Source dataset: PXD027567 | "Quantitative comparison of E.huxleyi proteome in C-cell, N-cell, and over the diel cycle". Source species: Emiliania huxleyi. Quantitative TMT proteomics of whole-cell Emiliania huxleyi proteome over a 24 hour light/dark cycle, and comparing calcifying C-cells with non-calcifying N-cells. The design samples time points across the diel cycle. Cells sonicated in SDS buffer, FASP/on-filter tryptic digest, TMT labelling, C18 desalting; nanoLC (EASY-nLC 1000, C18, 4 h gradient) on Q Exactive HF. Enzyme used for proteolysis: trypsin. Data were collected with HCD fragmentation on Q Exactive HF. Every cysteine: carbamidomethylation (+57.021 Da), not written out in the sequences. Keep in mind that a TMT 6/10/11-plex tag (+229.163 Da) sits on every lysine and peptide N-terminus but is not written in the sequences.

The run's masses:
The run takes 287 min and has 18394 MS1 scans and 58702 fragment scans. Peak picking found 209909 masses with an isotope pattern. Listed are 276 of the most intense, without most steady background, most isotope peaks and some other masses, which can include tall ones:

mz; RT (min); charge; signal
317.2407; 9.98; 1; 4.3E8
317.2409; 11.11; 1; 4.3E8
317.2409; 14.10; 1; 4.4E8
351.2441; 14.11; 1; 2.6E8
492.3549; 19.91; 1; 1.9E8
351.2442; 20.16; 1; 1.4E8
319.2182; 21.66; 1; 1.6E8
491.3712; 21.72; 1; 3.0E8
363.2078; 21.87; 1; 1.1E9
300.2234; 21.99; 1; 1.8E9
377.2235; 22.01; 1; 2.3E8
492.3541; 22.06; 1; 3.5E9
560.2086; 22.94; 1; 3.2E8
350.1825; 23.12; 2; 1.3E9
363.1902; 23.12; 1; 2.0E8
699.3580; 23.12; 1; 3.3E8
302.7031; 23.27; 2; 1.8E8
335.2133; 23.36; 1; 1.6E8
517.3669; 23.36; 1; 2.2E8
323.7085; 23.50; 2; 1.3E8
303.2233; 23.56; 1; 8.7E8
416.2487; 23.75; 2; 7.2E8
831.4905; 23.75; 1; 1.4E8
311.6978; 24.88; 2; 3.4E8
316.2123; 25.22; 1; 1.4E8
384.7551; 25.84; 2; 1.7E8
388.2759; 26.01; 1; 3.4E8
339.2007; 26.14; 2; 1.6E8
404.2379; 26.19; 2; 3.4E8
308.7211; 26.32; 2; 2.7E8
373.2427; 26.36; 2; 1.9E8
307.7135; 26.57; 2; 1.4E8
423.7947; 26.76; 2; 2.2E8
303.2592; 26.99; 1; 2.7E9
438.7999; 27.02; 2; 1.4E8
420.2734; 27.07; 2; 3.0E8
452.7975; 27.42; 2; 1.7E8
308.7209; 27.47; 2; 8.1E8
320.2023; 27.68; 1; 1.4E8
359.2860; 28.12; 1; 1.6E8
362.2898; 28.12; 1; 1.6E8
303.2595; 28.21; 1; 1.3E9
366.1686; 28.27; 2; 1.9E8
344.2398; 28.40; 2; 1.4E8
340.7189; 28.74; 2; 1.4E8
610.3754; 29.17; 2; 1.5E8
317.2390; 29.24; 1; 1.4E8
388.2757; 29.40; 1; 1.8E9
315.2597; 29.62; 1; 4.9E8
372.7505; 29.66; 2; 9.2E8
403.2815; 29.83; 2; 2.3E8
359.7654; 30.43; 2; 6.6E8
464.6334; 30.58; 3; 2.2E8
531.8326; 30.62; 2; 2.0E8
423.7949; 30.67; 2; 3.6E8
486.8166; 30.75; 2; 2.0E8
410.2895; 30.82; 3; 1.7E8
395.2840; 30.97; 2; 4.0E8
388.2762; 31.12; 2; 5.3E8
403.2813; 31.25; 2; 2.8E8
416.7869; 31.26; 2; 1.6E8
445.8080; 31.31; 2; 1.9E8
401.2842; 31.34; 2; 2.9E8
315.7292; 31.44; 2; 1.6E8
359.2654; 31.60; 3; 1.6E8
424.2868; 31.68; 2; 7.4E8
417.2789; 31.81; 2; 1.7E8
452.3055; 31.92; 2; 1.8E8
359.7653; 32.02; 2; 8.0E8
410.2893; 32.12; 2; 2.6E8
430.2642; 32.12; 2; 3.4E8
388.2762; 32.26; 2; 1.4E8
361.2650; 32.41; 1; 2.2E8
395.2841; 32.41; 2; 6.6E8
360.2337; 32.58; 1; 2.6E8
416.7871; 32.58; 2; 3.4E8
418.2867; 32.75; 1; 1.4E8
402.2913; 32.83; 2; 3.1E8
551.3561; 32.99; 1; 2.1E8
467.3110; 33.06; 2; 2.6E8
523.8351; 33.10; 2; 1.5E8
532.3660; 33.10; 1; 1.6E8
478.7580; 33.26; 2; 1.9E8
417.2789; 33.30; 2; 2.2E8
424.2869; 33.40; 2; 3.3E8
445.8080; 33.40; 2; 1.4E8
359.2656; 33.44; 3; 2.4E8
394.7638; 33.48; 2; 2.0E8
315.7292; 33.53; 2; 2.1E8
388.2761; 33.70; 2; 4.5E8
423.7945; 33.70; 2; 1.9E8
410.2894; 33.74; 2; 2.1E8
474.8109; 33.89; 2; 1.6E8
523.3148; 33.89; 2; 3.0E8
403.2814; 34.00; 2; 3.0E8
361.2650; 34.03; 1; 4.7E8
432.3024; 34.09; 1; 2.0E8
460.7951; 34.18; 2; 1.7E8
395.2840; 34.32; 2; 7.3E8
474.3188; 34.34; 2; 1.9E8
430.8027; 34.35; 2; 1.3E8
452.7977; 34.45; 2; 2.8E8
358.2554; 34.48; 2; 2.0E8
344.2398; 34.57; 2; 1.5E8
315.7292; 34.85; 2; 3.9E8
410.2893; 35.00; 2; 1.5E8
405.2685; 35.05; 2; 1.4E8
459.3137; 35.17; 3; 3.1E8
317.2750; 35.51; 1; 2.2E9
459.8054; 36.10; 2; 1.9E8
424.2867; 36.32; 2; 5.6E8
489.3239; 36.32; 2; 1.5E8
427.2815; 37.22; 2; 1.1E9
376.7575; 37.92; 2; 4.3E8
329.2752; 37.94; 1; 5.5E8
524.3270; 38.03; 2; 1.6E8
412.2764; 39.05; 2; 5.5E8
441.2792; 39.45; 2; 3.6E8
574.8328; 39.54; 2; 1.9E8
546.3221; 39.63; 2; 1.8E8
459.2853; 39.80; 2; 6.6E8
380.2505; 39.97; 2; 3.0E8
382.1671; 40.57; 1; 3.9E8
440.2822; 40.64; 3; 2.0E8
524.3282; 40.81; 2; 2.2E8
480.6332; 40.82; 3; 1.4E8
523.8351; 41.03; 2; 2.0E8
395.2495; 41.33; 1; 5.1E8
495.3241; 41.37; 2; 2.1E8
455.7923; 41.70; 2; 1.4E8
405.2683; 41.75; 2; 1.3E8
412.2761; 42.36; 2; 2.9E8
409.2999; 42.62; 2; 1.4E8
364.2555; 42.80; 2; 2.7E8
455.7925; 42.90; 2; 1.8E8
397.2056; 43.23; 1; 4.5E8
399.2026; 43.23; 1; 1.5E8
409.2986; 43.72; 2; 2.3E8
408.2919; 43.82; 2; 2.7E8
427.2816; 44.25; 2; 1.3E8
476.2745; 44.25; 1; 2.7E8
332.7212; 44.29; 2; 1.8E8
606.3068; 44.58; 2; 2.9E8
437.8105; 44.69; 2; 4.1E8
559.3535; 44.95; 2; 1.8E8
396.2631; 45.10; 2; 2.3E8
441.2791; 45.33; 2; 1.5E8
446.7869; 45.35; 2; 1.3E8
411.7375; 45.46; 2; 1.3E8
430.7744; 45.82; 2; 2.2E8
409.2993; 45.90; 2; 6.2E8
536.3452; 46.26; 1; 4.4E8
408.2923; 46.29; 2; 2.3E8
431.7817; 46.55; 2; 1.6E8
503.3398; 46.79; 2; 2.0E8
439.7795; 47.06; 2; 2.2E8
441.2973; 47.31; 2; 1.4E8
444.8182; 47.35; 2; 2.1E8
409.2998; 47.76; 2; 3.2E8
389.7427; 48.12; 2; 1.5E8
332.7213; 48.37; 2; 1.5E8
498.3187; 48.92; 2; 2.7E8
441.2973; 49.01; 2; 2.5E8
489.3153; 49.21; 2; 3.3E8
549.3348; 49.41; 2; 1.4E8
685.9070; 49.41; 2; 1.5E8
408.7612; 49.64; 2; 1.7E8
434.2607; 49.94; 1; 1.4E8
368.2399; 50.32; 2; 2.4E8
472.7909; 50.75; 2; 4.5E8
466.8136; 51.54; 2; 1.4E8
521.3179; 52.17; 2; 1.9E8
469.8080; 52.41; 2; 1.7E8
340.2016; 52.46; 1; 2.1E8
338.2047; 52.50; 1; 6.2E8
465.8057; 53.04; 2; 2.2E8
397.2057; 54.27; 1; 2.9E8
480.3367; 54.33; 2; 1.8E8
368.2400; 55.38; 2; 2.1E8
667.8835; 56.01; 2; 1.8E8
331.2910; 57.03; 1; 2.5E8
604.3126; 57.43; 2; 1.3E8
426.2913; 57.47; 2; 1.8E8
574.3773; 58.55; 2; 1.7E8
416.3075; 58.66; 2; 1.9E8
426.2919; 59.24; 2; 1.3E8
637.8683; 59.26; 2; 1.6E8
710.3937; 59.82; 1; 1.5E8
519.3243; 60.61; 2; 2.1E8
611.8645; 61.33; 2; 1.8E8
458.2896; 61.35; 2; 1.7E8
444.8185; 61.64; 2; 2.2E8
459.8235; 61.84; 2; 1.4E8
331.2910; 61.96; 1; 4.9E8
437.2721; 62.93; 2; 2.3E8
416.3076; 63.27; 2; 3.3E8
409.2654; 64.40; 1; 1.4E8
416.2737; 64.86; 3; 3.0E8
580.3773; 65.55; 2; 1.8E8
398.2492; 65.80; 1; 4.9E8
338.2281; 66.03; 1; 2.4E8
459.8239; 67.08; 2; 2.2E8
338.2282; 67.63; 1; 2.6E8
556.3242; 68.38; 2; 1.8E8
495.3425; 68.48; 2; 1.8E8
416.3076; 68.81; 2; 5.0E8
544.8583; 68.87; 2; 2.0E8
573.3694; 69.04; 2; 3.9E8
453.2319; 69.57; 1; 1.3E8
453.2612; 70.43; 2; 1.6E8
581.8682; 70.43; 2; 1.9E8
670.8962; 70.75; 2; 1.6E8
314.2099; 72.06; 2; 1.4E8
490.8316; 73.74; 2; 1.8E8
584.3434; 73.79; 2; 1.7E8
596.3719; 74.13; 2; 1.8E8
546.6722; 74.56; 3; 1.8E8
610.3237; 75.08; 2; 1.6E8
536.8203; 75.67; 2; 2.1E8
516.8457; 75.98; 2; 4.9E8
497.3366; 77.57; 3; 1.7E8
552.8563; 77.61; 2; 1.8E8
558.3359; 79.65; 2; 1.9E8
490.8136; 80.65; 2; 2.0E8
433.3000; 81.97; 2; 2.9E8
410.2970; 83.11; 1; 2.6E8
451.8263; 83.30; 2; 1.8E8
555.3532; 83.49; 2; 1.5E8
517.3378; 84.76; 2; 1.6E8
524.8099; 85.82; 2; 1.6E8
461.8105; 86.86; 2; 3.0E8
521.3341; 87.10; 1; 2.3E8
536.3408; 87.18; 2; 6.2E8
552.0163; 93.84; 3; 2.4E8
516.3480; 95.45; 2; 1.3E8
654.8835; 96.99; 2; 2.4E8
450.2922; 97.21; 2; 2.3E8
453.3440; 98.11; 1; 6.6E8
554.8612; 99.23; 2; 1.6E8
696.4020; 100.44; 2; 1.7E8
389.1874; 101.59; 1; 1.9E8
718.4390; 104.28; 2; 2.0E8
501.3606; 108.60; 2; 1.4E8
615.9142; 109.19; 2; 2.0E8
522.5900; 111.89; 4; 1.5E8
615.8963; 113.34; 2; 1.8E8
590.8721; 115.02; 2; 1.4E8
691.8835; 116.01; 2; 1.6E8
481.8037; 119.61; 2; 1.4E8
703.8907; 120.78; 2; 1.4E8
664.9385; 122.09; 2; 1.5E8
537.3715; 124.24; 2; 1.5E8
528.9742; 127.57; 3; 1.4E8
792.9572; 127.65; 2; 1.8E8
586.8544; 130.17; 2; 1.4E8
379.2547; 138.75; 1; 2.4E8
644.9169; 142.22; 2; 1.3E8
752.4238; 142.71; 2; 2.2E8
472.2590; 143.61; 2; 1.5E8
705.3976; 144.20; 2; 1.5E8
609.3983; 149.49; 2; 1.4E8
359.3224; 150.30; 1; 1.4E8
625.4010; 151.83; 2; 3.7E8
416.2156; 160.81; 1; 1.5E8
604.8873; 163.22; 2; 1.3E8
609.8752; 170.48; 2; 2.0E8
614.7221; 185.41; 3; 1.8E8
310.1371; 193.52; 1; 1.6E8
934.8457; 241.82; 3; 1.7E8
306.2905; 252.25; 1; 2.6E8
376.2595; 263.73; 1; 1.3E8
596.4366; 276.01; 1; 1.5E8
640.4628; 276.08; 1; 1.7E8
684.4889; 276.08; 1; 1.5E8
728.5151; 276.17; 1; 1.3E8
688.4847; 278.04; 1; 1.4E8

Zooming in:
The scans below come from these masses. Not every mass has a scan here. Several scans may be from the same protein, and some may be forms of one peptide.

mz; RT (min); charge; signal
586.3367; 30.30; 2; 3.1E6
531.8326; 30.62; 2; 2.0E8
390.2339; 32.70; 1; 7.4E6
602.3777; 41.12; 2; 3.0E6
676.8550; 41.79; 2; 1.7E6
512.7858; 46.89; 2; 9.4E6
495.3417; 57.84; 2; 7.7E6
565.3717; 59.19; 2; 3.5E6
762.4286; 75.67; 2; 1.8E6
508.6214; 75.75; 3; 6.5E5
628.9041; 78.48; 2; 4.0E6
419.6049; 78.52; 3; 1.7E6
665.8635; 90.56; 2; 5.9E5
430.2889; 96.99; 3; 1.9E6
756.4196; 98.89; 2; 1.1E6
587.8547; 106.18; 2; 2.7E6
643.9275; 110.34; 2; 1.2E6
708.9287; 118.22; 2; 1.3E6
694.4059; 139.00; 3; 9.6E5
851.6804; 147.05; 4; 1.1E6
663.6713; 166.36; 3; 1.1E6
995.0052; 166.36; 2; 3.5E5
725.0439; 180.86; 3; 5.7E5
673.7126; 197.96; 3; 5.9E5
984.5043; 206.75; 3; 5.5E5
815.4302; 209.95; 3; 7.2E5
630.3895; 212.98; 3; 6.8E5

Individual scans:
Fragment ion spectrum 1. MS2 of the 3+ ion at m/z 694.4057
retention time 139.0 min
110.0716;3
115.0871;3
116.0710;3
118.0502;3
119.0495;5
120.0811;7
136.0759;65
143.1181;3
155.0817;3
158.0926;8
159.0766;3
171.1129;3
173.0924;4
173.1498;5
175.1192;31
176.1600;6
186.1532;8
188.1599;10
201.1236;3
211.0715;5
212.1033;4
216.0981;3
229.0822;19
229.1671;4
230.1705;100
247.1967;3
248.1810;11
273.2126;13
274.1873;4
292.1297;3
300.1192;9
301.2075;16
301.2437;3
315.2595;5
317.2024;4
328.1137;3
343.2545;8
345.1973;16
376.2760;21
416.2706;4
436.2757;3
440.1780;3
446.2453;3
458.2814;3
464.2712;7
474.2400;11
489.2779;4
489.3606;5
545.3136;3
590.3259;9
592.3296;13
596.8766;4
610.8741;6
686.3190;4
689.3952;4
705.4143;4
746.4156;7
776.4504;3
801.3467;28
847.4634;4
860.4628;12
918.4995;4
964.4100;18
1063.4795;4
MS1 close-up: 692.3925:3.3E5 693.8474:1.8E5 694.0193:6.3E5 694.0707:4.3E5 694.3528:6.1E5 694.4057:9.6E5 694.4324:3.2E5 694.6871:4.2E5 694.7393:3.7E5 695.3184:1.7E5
What each peak is: y1 +R (175.1192), y8 (860.4628), b1 +A (301.2075), b2 +Y (464.2712), b3 +Q (592.3296), b4 +L (705.4143), b5 +A (776.4504), b7++ +SK (610.8741), y1-NH3 (158.0926), a1 (273.2126), a2 (436.2757), internal-FSG (292.1297), imm(F) (120.0811), imm(Y) (136.0759), intact tag (230.1705)
Interpretation: AYQLASKPPSFSGLR as its M+1 isotope - near certain
Protein: Uncharacterized protein (EMIHUDRAFT_448744, R1CLB6)

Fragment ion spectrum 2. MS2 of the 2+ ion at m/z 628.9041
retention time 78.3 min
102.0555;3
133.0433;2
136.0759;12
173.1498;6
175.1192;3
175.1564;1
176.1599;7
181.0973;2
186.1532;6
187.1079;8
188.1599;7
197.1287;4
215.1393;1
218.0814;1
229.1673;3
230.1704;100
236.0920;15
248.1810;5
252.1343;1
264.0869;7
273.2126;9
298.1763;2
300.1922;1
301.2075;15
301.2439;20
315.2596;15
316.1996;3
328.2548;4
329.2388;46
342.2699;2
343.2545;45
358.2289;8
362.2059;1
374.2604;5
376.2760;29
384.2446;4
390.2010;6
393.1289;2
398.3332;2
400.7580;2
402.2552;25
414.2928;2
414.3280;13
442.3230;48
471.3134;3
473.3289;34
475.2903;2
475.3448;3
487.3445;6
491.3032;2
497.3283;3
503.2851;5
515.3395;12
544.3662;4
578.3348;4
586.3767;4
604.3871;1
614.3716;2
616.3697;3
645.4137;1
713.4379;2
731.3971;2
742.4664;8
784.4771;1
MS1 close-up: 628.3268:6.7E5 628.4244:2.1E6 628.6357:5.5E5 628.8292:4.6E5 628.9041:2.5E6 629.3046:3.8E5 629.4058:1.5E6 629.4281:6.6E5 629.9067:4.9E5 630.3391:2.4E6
What each peak is: y1 +K (376.2760), y2 +P (473.3289), y3 +A (544.3662), y4 +T (645.4137), y5 +P (742.4664), b1 +A (301.2075), b2 +T (402.2552), b3 +L (515.3395), b5 +PT (713.4379), b6 +A (784.4771), b2-H2O (384.2446), b3-H2O (497.3283), a1 (273.2126), a2 (374.2604), a3 (487.3445), intact tag (230.1704)
Interpretation: ATLPTAPK - near certain
Protein: Uncharacterized protein (EMIHUDRAFT_445978, R1DDC7)

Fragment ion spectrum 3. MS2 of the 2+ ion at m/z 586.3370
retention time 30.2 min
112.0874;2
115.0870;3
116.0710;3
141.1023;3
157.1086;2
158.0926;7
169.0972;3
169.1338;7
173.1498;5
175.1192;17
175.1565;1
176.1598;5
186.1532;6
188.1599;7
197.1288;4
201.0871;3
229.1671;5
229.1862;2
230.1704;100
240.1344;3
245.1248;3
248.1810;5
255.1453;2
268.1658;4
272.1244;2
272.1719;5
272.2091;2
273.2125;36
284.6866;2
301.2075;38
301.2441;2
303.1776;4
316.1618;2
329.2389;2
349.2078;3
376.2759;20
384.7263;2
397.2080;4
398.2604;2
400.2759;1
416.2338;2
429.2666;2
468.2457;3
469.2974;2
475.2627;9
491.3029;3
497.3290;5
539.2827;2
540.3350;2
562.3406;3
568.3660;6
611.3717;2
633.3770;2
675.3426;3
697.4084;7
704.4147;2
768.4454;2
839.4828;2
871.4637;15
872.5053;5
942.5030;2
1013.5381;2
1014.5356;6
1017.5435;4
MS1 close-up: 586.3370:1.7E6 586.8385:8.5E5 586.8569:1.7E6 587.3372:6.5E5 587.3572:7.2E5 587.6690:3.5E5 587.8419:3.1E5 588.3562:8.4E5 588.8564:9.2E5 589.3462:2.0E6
What each peak is: y1 +R (175.1192), y5 (475.2627), y7 +AE (675.3426), y9 +PV (871.4637), b1 +A (301.2075), b2 +P (398.2604), b3 +V (497.3290), b4 +A (568.3660), b5 +E (697.4084), b6 +A (768.4454), b7 +A (839.4828), y1-H2O (157.1086), y1-NH3 (158.0926), y2-NH3 (245.1248), y3-NH3 (316.1618), a1 (273.2125), internal-PVA (268.1658), internal-AEA (272.1244), internal-PVAE (397.2080), internal-PVAEA (468.2457), internal-PVAEAA (539.2827), imm(R-NH3) (112.0874), intact tag (230.1704)
Interpretation: APVAEAAASR - near certain
Protein: Uncharacterized protein (EMIHUDRAFT_448744, R1CLB6)

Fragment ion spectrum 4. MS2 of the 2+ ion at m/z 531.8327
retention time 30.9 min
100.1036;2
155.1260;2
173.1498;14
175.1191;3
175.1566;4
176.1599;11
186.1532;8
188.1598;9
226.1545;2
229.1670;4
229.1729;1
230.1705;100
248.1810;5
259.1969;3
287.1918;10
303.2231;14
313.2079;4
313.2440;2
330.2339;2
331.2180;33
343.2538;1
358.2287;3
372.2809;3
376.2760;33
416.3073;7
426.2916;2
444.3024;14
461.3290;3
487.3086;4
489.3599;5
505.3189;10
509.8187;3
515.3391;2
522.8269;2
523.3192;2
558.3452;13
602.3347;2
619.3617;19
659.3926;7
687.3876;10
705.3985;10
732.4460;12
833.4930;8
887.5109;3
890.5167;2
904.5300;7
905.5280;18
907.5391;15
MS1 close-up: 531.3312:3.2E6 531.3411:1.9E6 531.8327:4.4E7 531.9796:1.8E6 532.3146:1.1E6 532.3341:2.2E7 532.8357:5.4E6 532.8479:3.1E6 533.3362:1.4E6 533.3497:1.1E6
What each peak is: no assignments
Interpretation: unassigned

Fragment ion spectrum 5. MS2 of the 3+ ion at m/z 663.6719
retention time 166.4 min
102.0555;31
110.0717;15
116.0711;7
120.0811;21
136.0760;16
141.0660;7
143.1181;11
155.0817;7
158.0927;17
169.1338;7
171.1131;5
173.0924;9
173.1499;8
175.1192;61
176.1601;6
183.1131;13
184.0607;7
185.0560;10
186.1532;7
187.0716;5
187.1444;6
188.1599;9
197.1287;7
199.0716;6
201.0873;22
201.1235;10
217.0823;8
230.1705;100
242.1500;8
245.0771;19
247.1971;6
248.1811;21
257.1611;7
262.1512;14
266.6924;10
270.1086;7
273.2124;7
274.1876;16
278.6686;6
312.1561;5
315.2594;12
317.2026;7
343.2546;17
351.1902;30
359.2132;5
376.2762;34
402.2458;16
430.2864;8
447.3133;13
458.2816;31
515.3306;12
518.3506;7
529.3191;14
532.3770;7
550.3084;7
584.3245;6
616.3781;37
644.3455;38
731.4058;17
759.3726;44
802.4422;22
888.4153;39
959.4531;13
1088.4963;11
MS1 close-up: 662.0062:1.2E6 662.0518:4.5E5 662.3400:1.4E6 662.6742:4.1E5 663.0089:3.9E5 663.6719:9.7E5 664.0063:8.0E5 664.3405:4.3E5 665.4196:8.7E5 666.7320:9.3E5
What each peak is: y1 +R (175.1192), y2 +V (274.1876), y3 +Q (402.2458), y4 +L (515.3306), y5 +T (616.3781), y6 +D (731.4058), y7 +A (802.4422), b1 +I (343.2546), b2 +D (458.2816), b3 +A (529.3191), b4 +D (644.3455), b5 +D (759.3726), b6 +E (888.4153), b7 +A (959.4531), b8 +E (1088.4963), y1-NH3 (158.0927), y2-NH3 (257.1611), a1 (315.2594), a2 (430.2864), internal-VA-CO (143.1181), internal-VA (171.1131), internal-EA-CO (173.0924), internal-DA (187.0716), internal-DT-H2O (199.0716), internal-EA (201.0873), internal-DT (217.0823), internal-LQ (242.1500), internal-DE (245.0771), imm(E) (102.0555), intact tag (230.1705)
Interpretation: IDADDEAEVADTLQVR - near certain
Protein: Thioredoxin domain-containing protein (EHUX00137_LOCUS43395, A0A7S3TU68)

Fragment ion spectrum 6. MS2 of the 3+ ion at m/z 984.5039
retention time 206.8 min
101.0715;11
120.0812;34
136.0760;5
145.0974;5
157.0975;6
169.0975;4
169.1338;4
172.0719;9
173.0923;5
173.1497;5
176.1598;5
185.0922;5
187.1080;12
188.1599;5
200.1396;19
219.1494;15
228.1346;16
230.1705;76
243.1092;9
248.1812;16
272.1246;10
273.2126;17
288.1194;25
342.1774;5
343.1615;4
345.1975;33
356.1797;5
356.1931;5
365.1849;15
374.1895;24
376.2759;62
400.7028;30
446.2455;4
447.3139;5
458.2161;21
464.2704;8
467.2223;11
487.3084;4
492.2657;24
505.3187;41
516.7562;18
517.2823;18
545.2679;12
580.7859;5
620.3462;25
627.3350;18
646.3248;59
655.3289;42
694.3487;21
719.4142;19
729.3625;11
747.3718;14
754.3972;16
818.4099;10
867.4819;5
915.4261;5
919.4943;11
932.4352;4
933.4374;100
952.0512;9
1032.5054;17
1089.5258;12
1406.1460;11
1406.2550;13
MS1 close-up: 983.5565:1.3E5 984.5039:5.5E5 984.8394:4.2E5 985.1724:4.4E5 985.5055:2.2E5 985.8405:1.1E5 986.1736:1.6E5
What each peak is: y1 +K (376.2759), y2 +E (505.3187), y3 +D (620.3462), y4 +V (719.4142), y6 +AE (919.4943), b1 +D (345.1975), b2 +T (446.2455), b3 +A (517.2823), b4 +E (646.3248), b5 +T (747.3718), b6 +A (818.4099), b7 +D (933.4374), b8 +V (1032.5054), b9 +G (1089.5258), y2-H2O (487.3084), b5-H2O (729.3625), b7-H2O (915.4261), internal-TA-CO (145.0974), internal-VG (157.0975), internal-GN (172.0719), internal-TA (173.0923), internal-NI-CO (200.1396), internal-NI (228.1346), internal-GAN (243.1092), internal-DVG (272.1246), internal-TAD (288.1194), internal-VGAN (342.1774), internal-NLD (343.1615), internal-GANI (356.1931), imm(F) (120.0812), intact tag (230.1705)
Interpretation: DTAETADVGANIFVGNLDAEVDEK - near certain
Protein: Splicing factor 3B subunit 4 (EMIHUDRAFT_437029, R1DYQ6)

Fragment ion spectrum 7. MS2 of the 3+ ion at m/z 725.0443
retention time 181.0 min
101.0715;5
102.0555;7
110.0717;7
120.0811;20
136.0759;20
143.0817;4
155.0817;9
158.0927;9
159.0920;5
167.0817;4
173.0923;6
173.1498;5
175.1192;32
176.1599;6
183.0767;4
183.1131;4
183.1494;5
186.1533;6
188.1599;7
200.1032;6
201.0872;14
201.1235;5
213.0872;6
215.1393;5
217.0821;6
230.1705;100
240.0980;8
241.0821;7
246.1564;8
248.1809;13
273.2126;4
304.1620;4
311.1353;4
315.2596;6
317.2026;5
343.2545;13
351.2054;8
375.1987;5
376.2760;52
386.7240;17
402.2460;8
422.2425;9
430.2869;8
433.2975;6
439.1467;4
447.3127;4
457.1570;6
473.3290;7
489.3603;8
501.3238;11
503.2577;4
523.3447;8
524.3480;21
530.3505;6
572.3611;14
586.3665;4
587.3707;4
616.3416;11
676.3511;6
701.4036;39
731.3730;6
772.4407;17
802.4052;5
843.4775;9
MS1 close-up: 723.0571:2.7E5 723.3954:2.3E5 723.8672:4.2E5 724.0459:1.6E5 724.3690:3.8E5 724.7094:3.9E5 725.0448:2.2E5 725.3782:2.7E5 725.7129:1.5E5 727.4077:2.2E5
What each peak is: y1 +R (175.1192), y2 +E (304.1620), y3 +A (375.1987), y4 +Q (503.2577), y5 +L (616.3416), y6 +D (731.3730), y7 +A (802.4052), b1 +L (343.2545), b2 +S (430.2869), b3 +A (501.3238), b4 +A (572.3611), b5 +E (701.4036), b6 +A (772.4407), b7 +A (843.4775), y1-NH3 (158.0927), a1 (315.2596), a3 (473.3290), imm(Q) (101.0715), imm(E) (102.0555), intact tag (230.1705)
Interpretation: LSAAEAAAEQAQADLQAER as its M+1 isotope - near certain
Protein: Uncharacterized protein (EHUX00137_LOCUS26794, A0A7S3WLS4)

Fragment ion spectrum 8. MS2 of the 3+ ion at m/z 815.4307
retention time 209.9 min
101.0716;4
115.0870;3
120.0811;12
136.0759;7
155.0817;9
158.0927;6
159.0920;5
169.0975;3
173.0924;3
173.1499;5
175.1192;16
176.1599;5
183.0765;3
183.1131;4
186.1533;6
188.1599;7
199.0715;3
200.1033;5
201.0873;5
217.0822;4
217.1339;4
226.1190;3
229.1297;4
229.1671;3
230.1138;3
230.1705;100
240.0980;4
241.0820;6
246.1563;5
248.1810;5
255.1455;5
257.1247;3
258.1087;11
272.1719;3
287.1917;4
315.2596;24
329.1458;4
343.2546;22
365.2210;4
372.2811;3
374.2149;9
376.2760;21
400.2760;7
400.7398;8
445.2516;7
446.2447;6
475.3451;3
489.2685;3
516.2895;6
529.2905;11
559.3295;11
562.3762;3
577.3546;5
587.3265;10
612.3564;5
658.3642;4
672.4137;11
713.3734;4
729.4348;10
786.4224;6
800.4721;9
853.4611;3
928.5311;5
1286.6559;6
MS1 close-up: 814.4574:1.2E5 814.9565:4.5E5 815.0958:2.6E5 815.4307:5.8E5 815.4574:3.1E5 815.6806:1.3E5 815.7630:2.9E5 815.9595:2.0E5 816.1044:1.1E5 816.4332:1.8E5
What each peak is: y1 +R (175.1192), y2 +A (246.1563), y4 +GA (374.2149), y5 +A (445.2516), y6 +A (516.2895), y7 +A (587.3265), y8 +A (658.3642), y10 +GA (786.4224), b2 +SE (446.2447), b3 +L (559.3295), b4 +L (672.4137), b5 +G (729.4348), b6 +A (800.4721), b7 +Q (928.5311), y1-NH3 (158.0927), y2-NH3 (229.1297), internal-GAA (200.1033), internal-AEG-H2O (240.0980), internal-GAQ (257.1247), internal-AEG (258.1087), internal-AQE (329.1458), imm(Q) (101.0716), intact tag (230.1705)
Interpretation: SELLGAQEALSEAEGAAAAAGAAR as its M+1 isotope - near certain
Protein: Uncharacterized protein (EHUX00137_LOCUS26794, A0A7S3WLS4)

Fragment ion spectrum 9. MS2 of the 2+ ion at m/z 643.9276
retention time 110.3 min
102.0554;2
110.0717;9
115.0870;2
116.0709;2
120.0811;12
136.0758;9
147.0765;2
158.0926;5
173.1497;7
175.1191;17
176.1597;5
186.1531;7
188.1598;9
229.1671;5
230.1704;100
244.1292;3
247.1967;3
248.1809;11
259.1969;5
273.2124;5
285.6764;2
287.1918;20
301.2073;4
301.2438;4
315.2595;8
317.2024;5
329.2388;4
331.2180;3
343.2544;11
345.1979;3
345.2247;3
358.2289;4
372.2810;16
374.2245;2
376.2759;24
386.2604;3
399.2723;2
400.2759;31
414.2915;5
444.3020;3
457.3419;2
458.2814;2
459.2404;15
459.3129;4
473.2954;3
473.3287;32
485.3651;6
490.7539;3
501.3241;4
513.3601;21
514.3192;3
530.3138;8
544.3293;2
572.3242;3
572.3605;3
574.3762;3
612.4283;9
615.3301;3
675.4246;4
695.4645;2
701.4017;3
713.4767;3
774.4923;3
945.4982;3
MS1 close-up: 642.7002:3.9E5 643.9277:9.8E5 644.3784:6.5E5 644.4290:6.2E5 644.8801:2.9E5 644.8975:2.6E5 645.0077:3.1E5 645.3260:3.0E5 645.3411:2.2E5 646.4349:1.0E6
What each peak is: y1 +K (376.2759), y2 +P (473.3287), y3 +T (574.3762), y4 +T (675.4246), y5 +V (774.4923), b1 +G (287.1918), b2 +L (400.2759), b3 +I (513.3601), b4 +V (612.4283), b5 +T (713.4767), b5-H2O (695.4645), a1 (259.1969), a2 (372.2810), a3 (485.3651), intact tag (230.1704)
Interpretation: GLIVTTPK - near certain
Protein: Splicing factor 3B subunit 4 (EMIHUDRAFT_437029, R1DYQ6)

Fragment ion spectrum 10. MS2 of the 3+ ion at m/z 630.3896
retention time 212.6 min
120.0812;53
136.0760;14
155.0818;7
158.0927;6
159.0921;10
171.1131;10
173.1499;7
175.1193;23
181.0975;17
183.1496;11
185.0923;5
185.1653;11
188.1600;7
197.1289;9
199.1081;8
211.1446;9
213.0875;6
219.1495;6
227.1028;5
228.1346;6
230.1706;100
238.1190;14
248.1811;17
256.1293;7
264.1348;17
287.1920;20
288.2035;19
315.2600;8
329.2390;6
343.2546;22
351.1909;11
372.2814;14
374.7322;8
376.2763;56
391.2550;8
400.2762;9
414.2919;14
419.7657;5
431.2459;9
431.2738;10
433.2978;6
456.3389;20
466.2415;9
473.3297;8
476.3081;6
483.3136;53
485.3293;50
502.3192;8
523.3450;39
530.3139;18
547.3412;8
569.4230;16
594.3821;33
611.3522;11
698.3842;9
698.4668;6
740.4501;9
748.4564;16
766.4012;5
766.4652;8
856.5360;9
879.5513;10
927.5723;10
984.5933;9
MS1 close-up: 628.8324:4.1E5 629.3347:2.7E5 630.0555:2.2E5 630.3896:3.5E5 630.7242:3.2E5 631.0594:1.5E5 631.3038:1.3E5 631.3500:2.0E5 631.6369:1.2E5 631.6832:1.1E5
What each peak is: y1 +K (376.2763), y2 +F (523.3450), y3 +A (594.3821), b1 +L (343.2546), b2 +L (456.3389), b3 +L (569.4230), b4 +E (698.4668), b6 +TG (856.5360), b7 +A (927.5723), b8 +G (984.5933), a1 (315.2600), internal-GPT-H2O (238.1190), internal-GPT (256.1293), imm(F) (120.0812), intact tag (230.1706)
Interpretation: LLLETGAGPTLAFK - near certain
Protein: Ornithine cyclodeaminase (EMIHUDRAFT_455597, R1FG46)
Another precursor seems to contribute: LAAPPSLVLVSPPELR, charge 3, m/z 630.05; its peaks: y1 (175.1193), y2 (288.2035), b2 (414.2919), b3 (485.3293), y5 (611.3522), y6 (698.3842), b6 (766.4652), b7 (879.5513)

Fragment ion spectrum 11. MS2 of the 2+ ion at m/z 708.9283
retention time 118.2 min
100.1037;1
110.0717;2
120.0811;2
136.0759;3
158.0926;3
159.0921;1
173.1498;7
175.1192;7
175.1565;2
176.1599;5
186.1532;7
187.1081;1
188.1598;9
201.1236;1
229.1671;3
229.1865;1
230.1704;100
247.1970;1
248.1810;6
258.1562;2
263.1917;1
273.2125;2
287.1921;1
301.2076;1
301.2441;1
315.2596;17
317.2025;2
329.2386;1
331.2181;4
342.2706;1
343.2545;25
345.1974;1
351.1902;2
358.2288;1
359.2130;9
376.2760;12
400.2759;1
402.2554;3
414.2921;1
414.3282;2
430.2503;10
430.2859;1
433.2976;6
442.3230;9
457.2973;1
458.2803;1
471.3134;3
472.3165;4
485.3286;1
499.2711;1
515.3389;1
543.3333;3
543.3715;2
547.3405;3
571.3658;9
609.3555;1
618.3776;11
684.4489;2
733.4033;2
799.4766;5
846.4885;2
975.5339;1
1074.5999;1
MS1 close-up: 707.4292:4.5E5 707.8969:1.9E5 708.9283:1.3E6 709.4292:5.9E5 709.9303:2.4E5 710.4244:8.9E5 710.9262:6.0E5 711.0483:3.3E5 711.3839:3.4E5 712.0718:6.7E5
What each peak is: y1 +K (376.2760), y2 +G (433.2976), y3 +N (547.3405), y4 +A (618.3776), y5 +D (733.4033), y6 +L (846.4885), y7 +E (975.5339), y8 +V (1074.5999), b1 +I (343.2545), b2 +V (442.3230), b3 +E (571.3658), b4 +L (684.4489), b5 +D (799.4766), a1 (315.2596), a2 (414.3282), a3 (543.3715), intact tag (230.1704)
Interpretation: IVELDANGK - near certain
Protein: Nucleoplasmin-like domain-containing protein (EHUX00137_LOCUS24428, A0A7S3SPS0)

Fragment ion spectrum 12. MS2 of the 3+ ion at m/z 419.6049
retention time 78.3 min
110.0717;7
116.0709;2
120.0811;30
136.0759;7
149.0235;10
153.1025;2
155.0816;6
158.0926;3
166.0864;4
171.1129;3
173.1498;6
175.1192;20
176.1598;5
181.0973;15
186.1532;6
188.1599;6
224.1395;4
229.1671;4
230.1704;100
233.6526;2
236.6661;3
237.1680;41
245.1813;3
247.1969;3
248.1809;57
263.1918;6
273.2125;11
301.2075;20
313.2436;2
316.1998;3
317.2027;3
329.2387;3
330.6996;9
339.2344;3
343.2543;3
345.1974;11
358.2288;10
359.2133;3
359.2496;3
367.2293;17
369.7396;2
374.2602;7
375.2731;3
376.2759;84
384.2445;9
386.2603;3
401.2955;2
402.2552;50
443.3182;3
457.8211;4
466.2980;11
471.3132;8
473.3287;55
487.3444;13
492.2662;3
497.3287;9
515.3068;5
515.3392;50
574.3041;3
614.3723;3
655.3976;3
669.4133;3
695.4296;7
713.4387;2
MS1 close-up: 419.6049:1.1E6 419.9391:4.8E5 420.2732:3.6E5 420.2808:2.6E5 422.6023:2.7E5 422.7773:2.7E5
Same neutral mass as scan 2, at another charge and at about the same time. Recurring here: that scan's b1, b2, b3, b5, y1 and y2.
What each peak is: y1 +K (376.2759), y2 +P (473.3287), y2++ (237.1680), b1 +A (301.2075), b2 +T (402.2552), b3 +L (515.3392), b5 +PT (713.4387), y1-NH3 (359.2496), b2-H2O (384.2445), b3-H2O (497.3287), b5-H2O (695.4296), a1 (273.2125), a2 (374.2602), a3 (487.3444), intact tag (230.1704)
Interpretation: ATLPTAPK - near certain
Protein: Uncharacterized protein (EMIHUDRAFT_445978, R1DDC7)

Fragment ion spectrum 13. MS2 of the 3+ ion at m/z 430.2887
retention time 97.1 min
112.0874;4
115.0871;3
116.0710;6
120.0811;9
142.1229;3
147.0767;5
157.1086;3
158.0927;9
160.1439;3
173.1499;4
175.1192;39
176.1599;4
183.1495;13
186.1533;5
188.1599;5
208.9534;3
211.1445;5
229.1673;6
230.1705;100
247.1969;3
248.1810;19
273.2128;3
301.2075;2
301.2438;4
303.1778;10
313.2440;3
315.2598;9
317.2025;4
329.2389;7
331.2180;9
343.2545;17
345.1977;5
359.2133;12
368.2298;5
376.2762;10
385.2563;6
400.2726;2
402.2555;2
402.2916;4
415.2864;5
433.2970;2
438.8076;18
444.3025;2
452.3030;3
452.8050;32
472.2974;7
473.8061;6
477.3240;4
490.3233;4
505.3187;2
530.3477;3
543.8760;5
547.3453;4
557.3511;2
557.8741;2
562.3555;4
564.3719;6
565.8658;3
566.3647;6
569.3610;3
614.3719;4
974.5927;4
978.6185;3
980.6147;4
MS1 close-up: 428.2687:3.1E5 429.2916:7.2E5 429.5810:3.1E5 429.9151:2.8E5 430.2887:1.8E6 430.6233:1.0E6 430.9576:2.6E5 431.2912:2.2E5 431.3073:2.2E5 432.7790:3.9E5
What each peak is: y1 +R (175.1192), y3 +PI (385.2563), y5++ +GK (400.2726), y6++ +F (473.8061), b1 +L (343.2545), b2 +F (490.3233), b3 +G (547.3453), b4++ +K (452.8050), b6++ +PI (557.8741), y1-H2O (157.1086), y1-NH3 (158.0927), y3-NH3 (368.2298), a1 (315.2598), internal-FGK (562.3555), imm(R-NH3) (112.0874), imm(F) (120.0811), intact tag (230.1705)
Interpretation: LFGKPIR - likely
Protein: Splicing factor 3B subunit 4 (EMIHUDRAFT_437029, R1DYQ6), if the peptide is right

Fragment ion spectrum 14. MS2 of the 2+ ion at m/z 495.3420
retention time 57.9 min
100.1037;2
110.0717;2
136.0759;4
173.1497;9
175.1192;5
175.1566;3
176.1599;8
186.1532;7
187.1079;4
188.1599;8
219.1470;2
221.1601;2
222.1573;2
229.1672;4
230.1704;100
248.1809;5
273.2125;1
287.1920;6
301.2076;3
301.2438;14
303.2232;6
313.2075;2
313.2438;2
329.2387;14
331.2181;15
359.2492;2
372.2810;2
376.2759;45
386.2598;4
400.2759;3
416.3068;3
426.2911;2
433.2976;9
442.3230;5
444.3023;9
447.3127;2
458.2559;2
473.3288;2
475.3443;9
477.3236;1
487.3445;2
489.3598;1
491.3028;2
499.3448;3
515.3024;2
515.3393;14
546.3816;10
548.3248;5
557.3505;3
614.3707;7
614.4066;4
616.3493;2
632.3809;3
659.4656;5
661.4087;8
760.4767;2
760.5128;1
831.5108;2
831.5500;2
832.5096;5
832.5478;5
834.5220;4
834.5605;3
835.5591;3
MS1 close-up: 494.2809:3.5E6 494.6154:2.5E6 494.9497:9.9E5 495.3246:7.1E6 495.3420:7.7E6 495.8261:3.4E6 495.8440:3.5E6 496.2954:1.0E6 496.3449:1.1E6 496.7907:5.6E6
What each peak is: no assignments
Interpretation: no peptide assigned

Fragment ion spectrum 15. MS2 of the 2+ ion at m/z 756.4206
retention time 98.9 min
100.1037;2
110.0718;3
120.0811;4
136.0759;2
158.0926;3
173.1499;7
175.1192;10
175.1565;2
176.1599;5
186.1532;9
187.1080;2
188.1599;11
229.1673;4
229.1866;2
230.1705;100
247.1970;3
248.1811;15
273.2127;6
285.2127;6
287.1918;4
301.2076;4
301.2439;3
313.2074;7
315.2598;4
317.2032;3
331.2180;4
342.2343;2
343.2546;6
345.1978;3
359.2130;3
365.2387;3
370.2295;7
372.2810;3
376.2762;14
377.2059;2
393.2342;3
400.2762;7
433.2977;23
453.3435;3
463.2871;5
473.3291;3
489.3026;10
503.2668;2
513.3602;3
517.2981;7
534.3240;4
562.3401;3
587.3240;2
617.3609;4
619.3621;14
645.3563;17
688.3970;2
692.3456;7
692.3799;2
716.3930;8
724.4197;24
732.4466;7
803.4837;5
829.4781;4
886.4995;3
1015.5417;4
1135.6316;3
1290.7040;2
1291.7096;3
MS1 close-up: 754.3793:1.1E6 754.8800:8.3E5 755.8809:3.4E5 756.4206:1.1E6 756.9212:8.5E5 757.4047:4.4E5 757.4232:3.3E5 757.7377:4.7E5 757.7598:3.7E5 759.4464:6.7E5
What each peak is: y1 +K (376.2762), y2 +G (433.2977), y3 +E (562.3401), y4 +G (619.3621), y5 +L (732.4466), y6 +A (803.4837), y9 +GFQ (1135.6316), b1 +M(+15.99) (377.2059), b2-CH4SO (370.2295), b3-CH4SO (517.2981), b4-CH4SO (645.3563), b5-CH4SO (716.3930), b6-CH4SO (829.4781), b7-CH4SO (886.4995), b8-CH4SO (1015.5417), prec-CH4SO++ (724.4197), imm(F) (120.0811), intact tag (230.1705)
Interpretation: M(+15.99)GFQALGEGK - near certain
Protein: Glycosyltransferase, family 8 (EMIHUDRAFT_445242, R1DRW5)

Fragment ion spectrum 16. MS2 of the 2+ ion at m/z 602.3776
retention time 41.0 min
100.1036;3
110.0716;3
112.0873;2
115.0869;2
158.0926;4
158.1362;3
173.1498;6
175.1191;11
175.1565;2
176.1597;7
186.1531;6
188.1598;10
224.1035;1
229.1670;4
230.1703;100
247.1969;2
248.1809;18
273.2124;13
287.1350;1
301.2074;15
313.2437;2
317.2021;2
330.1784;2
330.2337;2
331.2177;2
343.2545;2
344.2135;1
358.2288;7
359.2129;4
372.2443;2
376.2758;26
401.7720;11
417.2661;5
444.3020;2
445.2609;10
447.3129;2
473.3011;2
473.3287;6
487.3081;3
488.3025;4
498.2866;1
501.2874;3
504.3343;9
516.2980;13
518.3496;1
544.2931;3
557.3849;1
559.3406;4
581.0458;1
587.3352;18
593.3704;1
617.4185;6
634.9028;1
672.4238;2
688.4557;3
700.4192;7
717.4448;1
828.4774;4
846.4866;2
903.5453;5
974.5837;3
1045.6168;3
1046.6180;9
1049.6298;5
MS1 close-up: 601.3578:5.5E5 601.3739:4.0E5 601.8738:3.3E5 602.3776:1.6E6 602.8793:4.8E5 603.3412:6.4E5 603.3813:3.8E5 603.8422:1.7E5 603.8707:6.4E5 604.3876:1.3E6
What each peak is: y1 +K (376.2758), y2 +Q (504.3343), y3 +L (617.4185), y4 +A (688.4557), y7 +GSA (903.5453), b1 +A (301.2074), b2 +G (358.2288), b3 +S (445.2609), b4 +A (516.2980), b5 +A (587.3352), b6 +L (700.4192), b7 +Q (828.4774), y2-NH3 (487.3081), b4-H2O (498.2866), a1 (273.2124), a2 (330.2337), a3 (417.2661), a4 (488.3025), a5 (559.3406), a6 (672.4238), prec-H2O++ (593.3704), internal-GSAA (287.1350), intact tag (230.1703)
Interpretation: AGSAALQK - near certain
Protein: Uncharacterized protein (EMIHUDRAFT_448744, R1CLB6)

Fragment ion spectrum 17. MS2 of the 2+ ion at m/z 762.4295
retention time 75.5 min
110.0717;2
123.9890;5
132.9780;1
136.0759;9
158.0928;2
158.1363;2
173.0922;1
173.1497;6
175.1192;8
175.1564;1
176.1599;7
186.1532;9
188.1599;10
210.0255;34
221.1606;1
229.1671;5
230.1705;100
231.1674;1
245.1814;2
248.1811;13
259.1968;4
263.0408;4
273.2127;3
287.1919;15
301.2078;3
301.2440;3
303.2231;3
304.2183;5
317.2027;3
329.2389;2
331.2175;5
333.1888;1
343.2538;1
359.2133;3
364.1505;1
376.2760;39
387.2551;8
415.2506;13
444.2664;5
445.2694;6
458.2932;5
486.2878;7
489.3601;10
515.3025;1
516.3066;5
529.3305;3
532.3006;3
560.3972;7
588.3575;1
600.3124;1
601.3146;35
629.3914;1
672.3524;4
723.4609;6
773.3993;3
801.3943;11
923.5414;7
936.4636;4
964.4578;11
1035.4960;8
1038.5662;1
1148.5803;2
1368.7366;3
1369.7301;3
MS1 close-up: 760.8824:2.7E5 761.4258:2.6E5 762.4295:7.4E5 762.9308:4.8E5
What each peak is: y1 +K (376.2760), y2 +I (489.3601), y3 +A (560.3972), y4 +Y (723.4609), y6 +AE (923.5414), y7 +D (1038.5662), b1 +G (287.1919), b2 +Q (415.2506), b3 +A (486.2878), b4 +D (601.3146), b5 +A (672.3524), b6 +E (801.3943), b7 +Y (964.4578), b8 +A (1035.4960), b9 +I (1148.5803), a1 (259.1968), a2 (387.2551), a3 (458.2932), a6 (773.3993), a7 (936.4636), internal-AEY (364.1505), imm(Y) (136.0759), intact tag (230.1705)
Interpretation: GQADAEYAIK - near certain
Protein: Splicing factor 3B subunit 4 (EMIHUDRAFT_437029, R1DYQ6)

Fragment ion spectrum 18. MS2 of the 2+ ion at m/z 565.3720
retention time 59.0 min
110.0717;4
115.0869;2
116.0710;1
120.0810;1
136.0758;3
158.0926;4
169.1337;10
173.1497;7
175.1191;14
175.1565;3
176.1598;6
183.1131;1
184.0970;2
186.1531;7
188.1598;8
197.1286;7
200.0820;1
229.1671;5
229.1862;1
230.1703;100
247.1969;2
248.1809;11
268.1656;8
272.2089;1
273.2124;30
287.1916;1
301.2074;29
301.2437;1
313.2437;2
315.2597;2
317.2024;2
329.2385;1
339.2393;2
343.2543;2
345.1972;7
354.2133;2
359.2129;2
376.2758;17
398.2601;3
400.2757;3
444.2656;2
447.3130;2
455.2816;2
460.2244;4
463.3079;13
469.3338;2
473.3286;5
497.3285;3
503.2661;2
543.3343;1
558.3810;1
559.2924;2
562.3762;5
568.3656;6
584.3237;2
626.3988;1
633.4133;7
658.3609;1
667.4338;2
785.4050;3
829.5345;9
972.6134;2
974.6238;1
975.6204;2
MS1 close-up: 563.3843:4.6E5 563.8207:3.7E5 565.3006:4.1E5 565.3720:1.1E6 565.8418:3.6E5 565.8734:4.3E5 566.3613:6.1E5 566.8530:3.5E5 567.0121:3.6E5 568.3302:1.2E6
What each peak is: y1 +K (376.2758), y2 +S (463.3079), y3 +V (562.3762), y4 +A (633.4133), y6 +PV (829.5345), b1 +A (301.2074), b2 +P (398.2601), b3 +V (497.3285), b4 +A (568.3656), b5 +V (667.4338), a1 (273.2124), a3 (469.3338), internal-PVA (268.1656), intact tag (230.1703)
Interpretation: APVAVSK - likely
Protein: Glycosyltransferase, family 8 (EMIHUDRAFT_445242, R1DRW5), if the peptide is right

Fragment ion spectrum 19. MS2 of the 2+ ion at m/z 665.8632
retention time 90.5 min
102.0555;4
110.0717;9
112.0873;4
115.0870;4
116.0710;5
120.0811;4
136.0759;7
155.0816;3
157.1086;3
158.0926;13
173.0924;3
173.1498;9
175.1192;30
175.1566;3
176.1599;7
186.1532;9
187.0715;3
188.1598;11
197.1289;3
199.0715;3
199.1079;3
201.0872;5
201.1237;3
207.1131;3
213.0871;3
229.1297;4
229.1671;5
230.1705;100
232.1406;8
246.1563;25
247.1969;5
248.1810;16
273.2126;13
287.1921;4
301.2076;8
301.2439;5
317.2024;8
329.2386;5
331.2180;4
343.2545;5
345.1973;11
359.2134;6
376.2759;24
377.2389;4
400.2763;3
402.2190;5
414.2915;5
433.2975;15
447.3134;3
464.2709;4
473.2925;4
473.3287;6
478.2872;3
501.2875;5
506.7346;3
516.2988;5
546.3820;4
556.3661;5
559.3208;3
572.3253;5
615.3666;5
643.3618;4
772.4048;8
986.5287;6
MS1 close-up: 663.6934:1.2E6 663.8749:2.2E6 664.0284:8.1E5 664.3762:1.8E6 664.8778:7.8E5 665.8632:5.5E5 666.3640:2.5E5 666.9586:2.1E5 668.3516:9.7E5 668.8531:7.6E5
What each peak is: y1 +R (175.1192), y2 +A (246.1563), y5 +LAE (559.3208), y10 (986.5287), b1 +D (345.1973), b2 +G (402.2190), b3 +V (501.2875), b4 +A (572.3253), b5 +A (643.3618), b6 +E (772.4048), y1-H2O (157.1086), y1-NH3 (158.0926), y2-NH3 (229.1297), a1 (317.2024), a3 (473.2925), a5 (615.3666), imm(E) (102.0555), imm(R-NH3) (112.0873), intact tag (230.1705)
Interpretation: DGVAAELAEAR - very likely
Protein: Uncharacterized protein (EHUX00137_LOCUS26794, A0A7S3WLS4)

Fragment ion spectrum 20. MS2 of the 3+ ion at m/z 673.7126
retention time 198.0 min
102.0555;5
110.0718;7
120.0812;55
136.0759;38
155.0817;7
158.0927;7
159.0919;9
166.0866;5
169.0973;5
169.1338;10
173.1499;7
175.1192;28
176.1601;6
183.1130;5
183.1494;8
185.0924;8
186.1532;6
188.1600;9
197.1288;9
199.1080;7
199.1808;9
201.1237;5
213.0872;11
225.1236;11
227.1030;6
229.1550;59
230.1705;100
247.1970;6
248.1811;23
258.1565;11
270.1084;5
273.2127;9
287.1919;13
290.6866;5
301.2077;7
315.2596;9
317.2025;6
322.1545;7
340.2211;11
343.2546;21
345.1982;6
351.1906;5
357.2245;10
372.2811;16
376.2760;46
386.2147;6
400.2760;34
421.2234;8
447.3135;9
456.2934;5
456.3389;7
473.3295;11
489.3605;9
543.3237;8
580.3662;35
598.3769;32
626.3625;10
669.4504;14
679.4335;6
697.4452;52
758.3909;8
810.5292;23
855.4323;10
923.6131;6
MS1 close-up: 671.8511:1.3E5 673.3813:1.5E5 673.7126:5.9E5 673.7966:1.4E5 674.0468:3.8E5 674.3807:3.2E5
What each peak is: y1 +R (175.1192), y2 +M(+15.99) (322.1545), y3 +V (421.2234), b1 +G (287.1919), b2 +L (400.2760), b4 +PT (598.3769), b5 +V (697.4452), b6 +L (810.5292), b7 +L (923.6131), y1-NH3 (158.0927), y2-CH4SO (258.1565), y3-CH4SO (357.2245), y4-CH4SO (456.2934), y5-CH4SO (543.3237), b4-H2O (580.3662), b5-H2O (679.4335), a2 (372.2811), a5 (669.4504), intact tag (230.1705)
Interpretation: GLPTVLLINDM(+15.99)SVVM(+15.99)R - near certain
Protein: Thioredoxin domain-containing protein (EHUX00137_LOCUS43395, A0A7S3TU68)

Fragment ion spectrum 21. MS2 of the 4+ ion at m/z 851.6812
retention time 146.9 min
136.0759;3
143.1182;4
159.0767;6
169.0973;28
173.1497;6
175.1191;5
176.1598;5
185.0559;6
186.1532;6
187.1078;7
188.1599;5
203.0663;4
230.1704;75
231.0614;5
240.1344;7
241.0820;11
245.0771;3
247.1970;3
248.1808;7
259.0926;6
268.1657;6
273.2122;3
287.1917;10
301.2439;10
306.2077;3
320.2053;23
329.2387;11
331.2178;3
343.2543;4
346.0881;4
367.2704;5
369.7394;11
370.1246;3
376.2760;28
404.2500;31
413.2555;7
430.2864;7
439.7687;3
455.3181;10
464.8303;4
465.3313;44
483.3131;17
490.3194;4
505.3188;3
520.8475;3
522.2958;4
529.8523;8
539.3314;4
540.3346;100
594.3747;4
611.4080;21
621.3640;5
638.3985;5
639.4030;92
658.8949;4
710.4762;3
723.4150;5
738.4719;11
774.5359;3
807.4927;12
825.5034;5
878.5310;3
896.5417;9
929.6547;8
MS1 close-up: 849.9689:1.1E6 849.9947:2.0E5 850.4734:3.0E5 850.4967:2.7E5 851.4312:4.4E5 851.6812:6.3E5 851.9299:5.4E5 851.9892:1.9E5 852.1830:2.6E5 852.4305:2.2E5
What each peak is: y1 +K (376.2760), y2++ +K (367.2704), y4 +PV (929.6547), y4++ (465.3313), y5++ +E (529.8523), y6++ +E (594.3747), y7++ +E (658.8949), y8++ +E (723.4150), b1 +G (287.1917), b3 +PV (483.3131), b4 +G (540.3346), b5 +V (639.4030), b6 +V (738.4719), b7 +S (825.5034), b8 +A (896.5417), y5-H2O++ (520.8475), b7-H2O (807.4927), b8-H2O (878.5310), a3 (455.3181), a5 (611.4080), a6 (710.4762), internal-SA (159.0767), internal-VS-H2O (169.0973), internal-VS (187.1078), internal-DD-CO (203.0663), internal-DD (231.0614), internal-EE-H2O (241.0820), internal-DE (245.0771), internal-EE (259.0926), internal-DDD (346.0881), intact tag (230.1704)
Interpretation: GPVGVVSAVDDDDDEEEEEEEPVKK as its M+1 isotope - near certain
Protein: Glycosyltransferase, family 8 (EMIHUDRAFT_445242, R1DRW5)

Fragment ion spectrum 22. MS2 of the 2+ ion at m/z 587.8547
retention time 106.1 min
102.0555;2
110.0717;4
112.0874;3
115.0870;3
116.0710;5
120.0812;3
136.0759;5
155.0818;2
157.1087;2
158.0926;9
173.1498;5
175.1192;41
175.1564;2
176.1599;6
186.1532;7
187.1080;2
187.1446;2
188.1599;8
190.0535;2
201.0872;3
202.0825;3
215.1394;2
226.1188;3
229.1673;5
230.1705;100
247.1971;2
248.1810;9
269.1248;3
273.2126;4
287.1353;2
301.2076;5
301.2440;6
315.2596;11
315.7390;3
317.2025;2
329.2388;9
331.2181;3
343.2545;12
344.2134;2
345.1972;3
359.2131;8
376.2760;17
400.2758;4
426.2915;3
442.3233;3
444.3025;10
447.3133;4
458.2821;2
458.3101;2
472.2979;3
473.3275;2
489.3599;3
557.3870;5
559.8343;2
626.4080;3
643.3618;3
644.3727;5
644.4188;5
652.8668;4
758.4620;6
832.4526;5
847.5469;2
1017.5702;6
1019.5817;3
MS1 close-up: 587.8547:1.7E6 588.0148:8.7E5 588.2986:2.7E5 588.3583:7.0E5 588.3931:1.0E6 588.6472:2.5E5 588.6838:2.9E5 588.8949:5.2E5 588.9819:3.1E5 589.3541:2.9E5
What each peak is: y1 +R (175.1192), y7 (832.4526), b1 +I (343.2545), b2 +T (444.3025), b3 +I (557.3870), b4 +S (644.4188), b5 +N (758.4620), y1-H2O (157.1087), y1-NH3 (158.0926), y2-NH3 (287.1353), b2-H2O (426.2915), b4-H2O (626.4080), a1 (315.2596), imm(E) (102.0555), imm(R-NH3) (112.0874), intact tag (230.1705)
Interpretation: ITISNLER - likely
Protein: Uncharacterized protein (EMIHUDRAFT_448744, R1CLB6), if the peptide is right

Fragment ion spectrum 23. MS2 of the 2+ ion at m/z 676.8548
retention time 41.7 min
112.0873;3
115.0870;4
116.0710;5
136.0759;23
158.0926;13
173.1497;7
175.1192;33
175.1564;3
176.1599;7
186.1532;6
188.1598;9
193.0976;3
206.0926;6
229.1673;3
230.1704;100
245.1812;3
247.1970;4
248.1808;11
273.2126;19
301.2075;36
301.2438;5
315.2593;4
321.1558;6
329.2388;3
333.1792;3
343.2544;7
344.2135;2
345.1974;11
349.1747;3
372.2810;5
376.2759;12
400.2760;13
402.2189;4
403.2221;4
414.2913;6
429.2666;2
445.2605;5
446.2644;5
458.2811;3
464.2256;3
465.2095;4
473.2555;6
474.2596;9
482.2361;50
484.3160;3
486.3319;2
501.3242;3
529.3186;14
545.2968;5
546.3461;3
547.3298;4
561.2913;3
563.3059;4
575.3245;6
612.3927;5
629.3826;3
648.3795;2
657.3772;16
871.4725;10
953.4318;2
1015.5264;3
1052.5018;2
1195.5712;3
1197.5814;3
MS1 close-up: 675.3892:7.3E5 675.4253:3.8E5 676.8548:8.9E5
What each peak is: y1 +R (175.1192), y4 +SGY (482.2361), y8 (953.4318), y9 +V (1052.5018), b1 +A (301.2075), b2 +V (400.2760), b3 +E (529.3186), b4 +Q (657.3772), b6 +VD (871.4725), b8 +SG (1015.5264), y1-NH3 (158.0926), y2-NH3 (321.1558), y4-H2O (464.2256), y4-NH3 (465.2095), a1 (273.2126), a2 (372.2810), a3 (501.3242), a4 (629.3826), imm(R-NH3) (112.0873), imm(Y) (136.0759), intact tag (230.1704)
Interpretation: AVEQVDSGYR - near certain
Protein: glutaryl-CoA dehydrogenase (ETF) (EHUX00137_LOCUS34422, A0A7S3T917)

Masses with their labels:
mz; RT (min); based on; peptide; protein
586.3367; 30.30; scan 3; APVAEAAASR; Uncharacterized protein (R1CLB6)
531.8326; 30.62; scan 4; unknown; -
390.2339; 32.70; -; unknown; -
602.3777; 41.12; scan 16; AGSAALQK; Uncharacterized protein (R1CLB6)
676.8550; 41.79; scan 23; AVEQVDSGYR; glutaryl-CoA dehydrogenase (ETF) (A0A7S3T917)
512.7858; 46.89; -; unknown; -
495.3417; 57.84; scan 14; unknown; -
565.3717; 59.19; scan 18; APVAVSK (uncertain); Glycosyltransferase, family 8 (R1DRW5), if the peptide is right
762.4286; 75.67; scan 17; GQADAEYAIK; Splicing factor 3B subunit 4 (R1DYQ6)
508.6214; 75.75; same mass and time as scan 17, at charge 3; GQADAEYAIK; Splicing factor 3B subunit 4 (R1DYQ6)
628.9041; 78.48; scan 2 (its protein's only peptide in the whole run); ATLPTAPK; Uncharacterized protein (R1DDC7) (rests on one peptide)
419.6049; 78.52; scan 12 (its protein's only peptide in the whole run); ATLPTAPK; Uncharacterized protein (R1DDC7) (rests on one peptide)
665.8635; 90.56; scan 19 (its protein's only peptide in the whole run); DGVAAELAEAR; Uncharacterized protein (A0A7S3WLS4) (rests on one peptide)
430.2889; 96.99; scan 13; LFGKPIR (uncertain); Splicing factor 3B subunit 4 (R1DYQ6), if the peptide is right
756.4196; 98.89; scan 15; M(+15.99)GFQALGEGK; Glycosyltransferase, family 8 (R1DRW5)
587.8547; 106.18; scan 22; ITISNLER (uncertain); Uncharacterized protein (R1CLB6), if the peptide is right
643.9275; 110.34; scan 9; GLIVTTPK; Splicing factor 3B subunit 4 (R1DYQ6)
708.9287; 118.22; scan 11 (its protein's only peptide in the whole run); IVELDANGK; Nucleoplasmin-like domain-containing protein (A0A7S3SPS0) (rests on one peptide)
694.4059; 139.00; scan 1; AYQLASKPPSFSGLR as its M+1 isotope; Uncharacterized protein (R1CLB6)
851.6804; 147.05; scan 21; GPVGVVSAVDDDDDEEEEEEEPVKK as its M+1 isotope; Glycosyltransferase, family 8 (R1DRW5)
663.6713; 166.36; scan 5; IDADDEAEVADTLQVR; Thioredoxin domain-containing protein (A0A7S3TU68)
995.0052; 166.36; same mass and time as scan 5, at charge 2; IDADDEAEVADTLQVR; Thioredoxin domain-containing protein (A0A7S3TU68)
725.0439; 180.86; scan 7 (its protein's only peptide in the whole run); LSAAEAAAEQAQADLQAER as its M+1 isotope; Uncharacterized protein (A0A7S3WLS4) (rests on one peptide)
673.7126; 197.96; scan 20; GLPTVLLINDM(+15.99)SVVM(+15.99)R; Thioredoxin domain-containing protein (A0A7S3TU68)
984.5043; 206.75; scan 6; DTAETADVGANIFVGNLDAEVDEK; Splicing factor 3B subunit 4 (R1DYQ6)
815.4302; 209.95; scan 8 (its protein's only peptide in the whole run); SELLGAQEALSEAEGAAAAAGAAR as its M+1 isotope; Uncharacterized protein (A0A7S3WLS4) (rests on one peptide)
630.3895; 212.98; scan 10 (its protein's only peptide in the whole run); LLLETGAGPTLAFK; Ornithine cyclodeaminase (R1FG46) (rests on one peptide)

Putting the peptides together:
- Scans 1, 3 and 16: 3 peptides of Uncharacterized protein (EMIHUDRAFT_448744, R1CLB6). These scans cover residues 57-74 and 148-162 of its 313 residues. Scan 22 may belong here too.
- Scans 5 and 20: 2 peptides of Thioredoxin domain-containing protein (EHUX00137_LOCUS43395, A0A7S3TU68). These scans cover residues 104-135 of its 166 residues.
- Scans 6, 9 and 17: 3 peptides of Splicing factor 3B subunit 4 (EMIHUDRAFT_437029, R1DYQ6). These scans cover residues 64-73, 93-116 and 126-133 of its 463 residues. Scan 13 may belong here too.
- Scans 7, 8 and 19: 3 peptides of Uncharacterized protein (EHUX00137_LOCUS26794, A0A7S3WLS4). These scans cover residues 497-515 and 731-765 of its 832 residues.
- Scans 15 and 21: 2 peptides of Glycosyltransferase, family 8 (EMIHUDRAFT_445242, R1DRW5). These scans cover residues 675-709 of its 709 residues. Scan 18 may belong here too.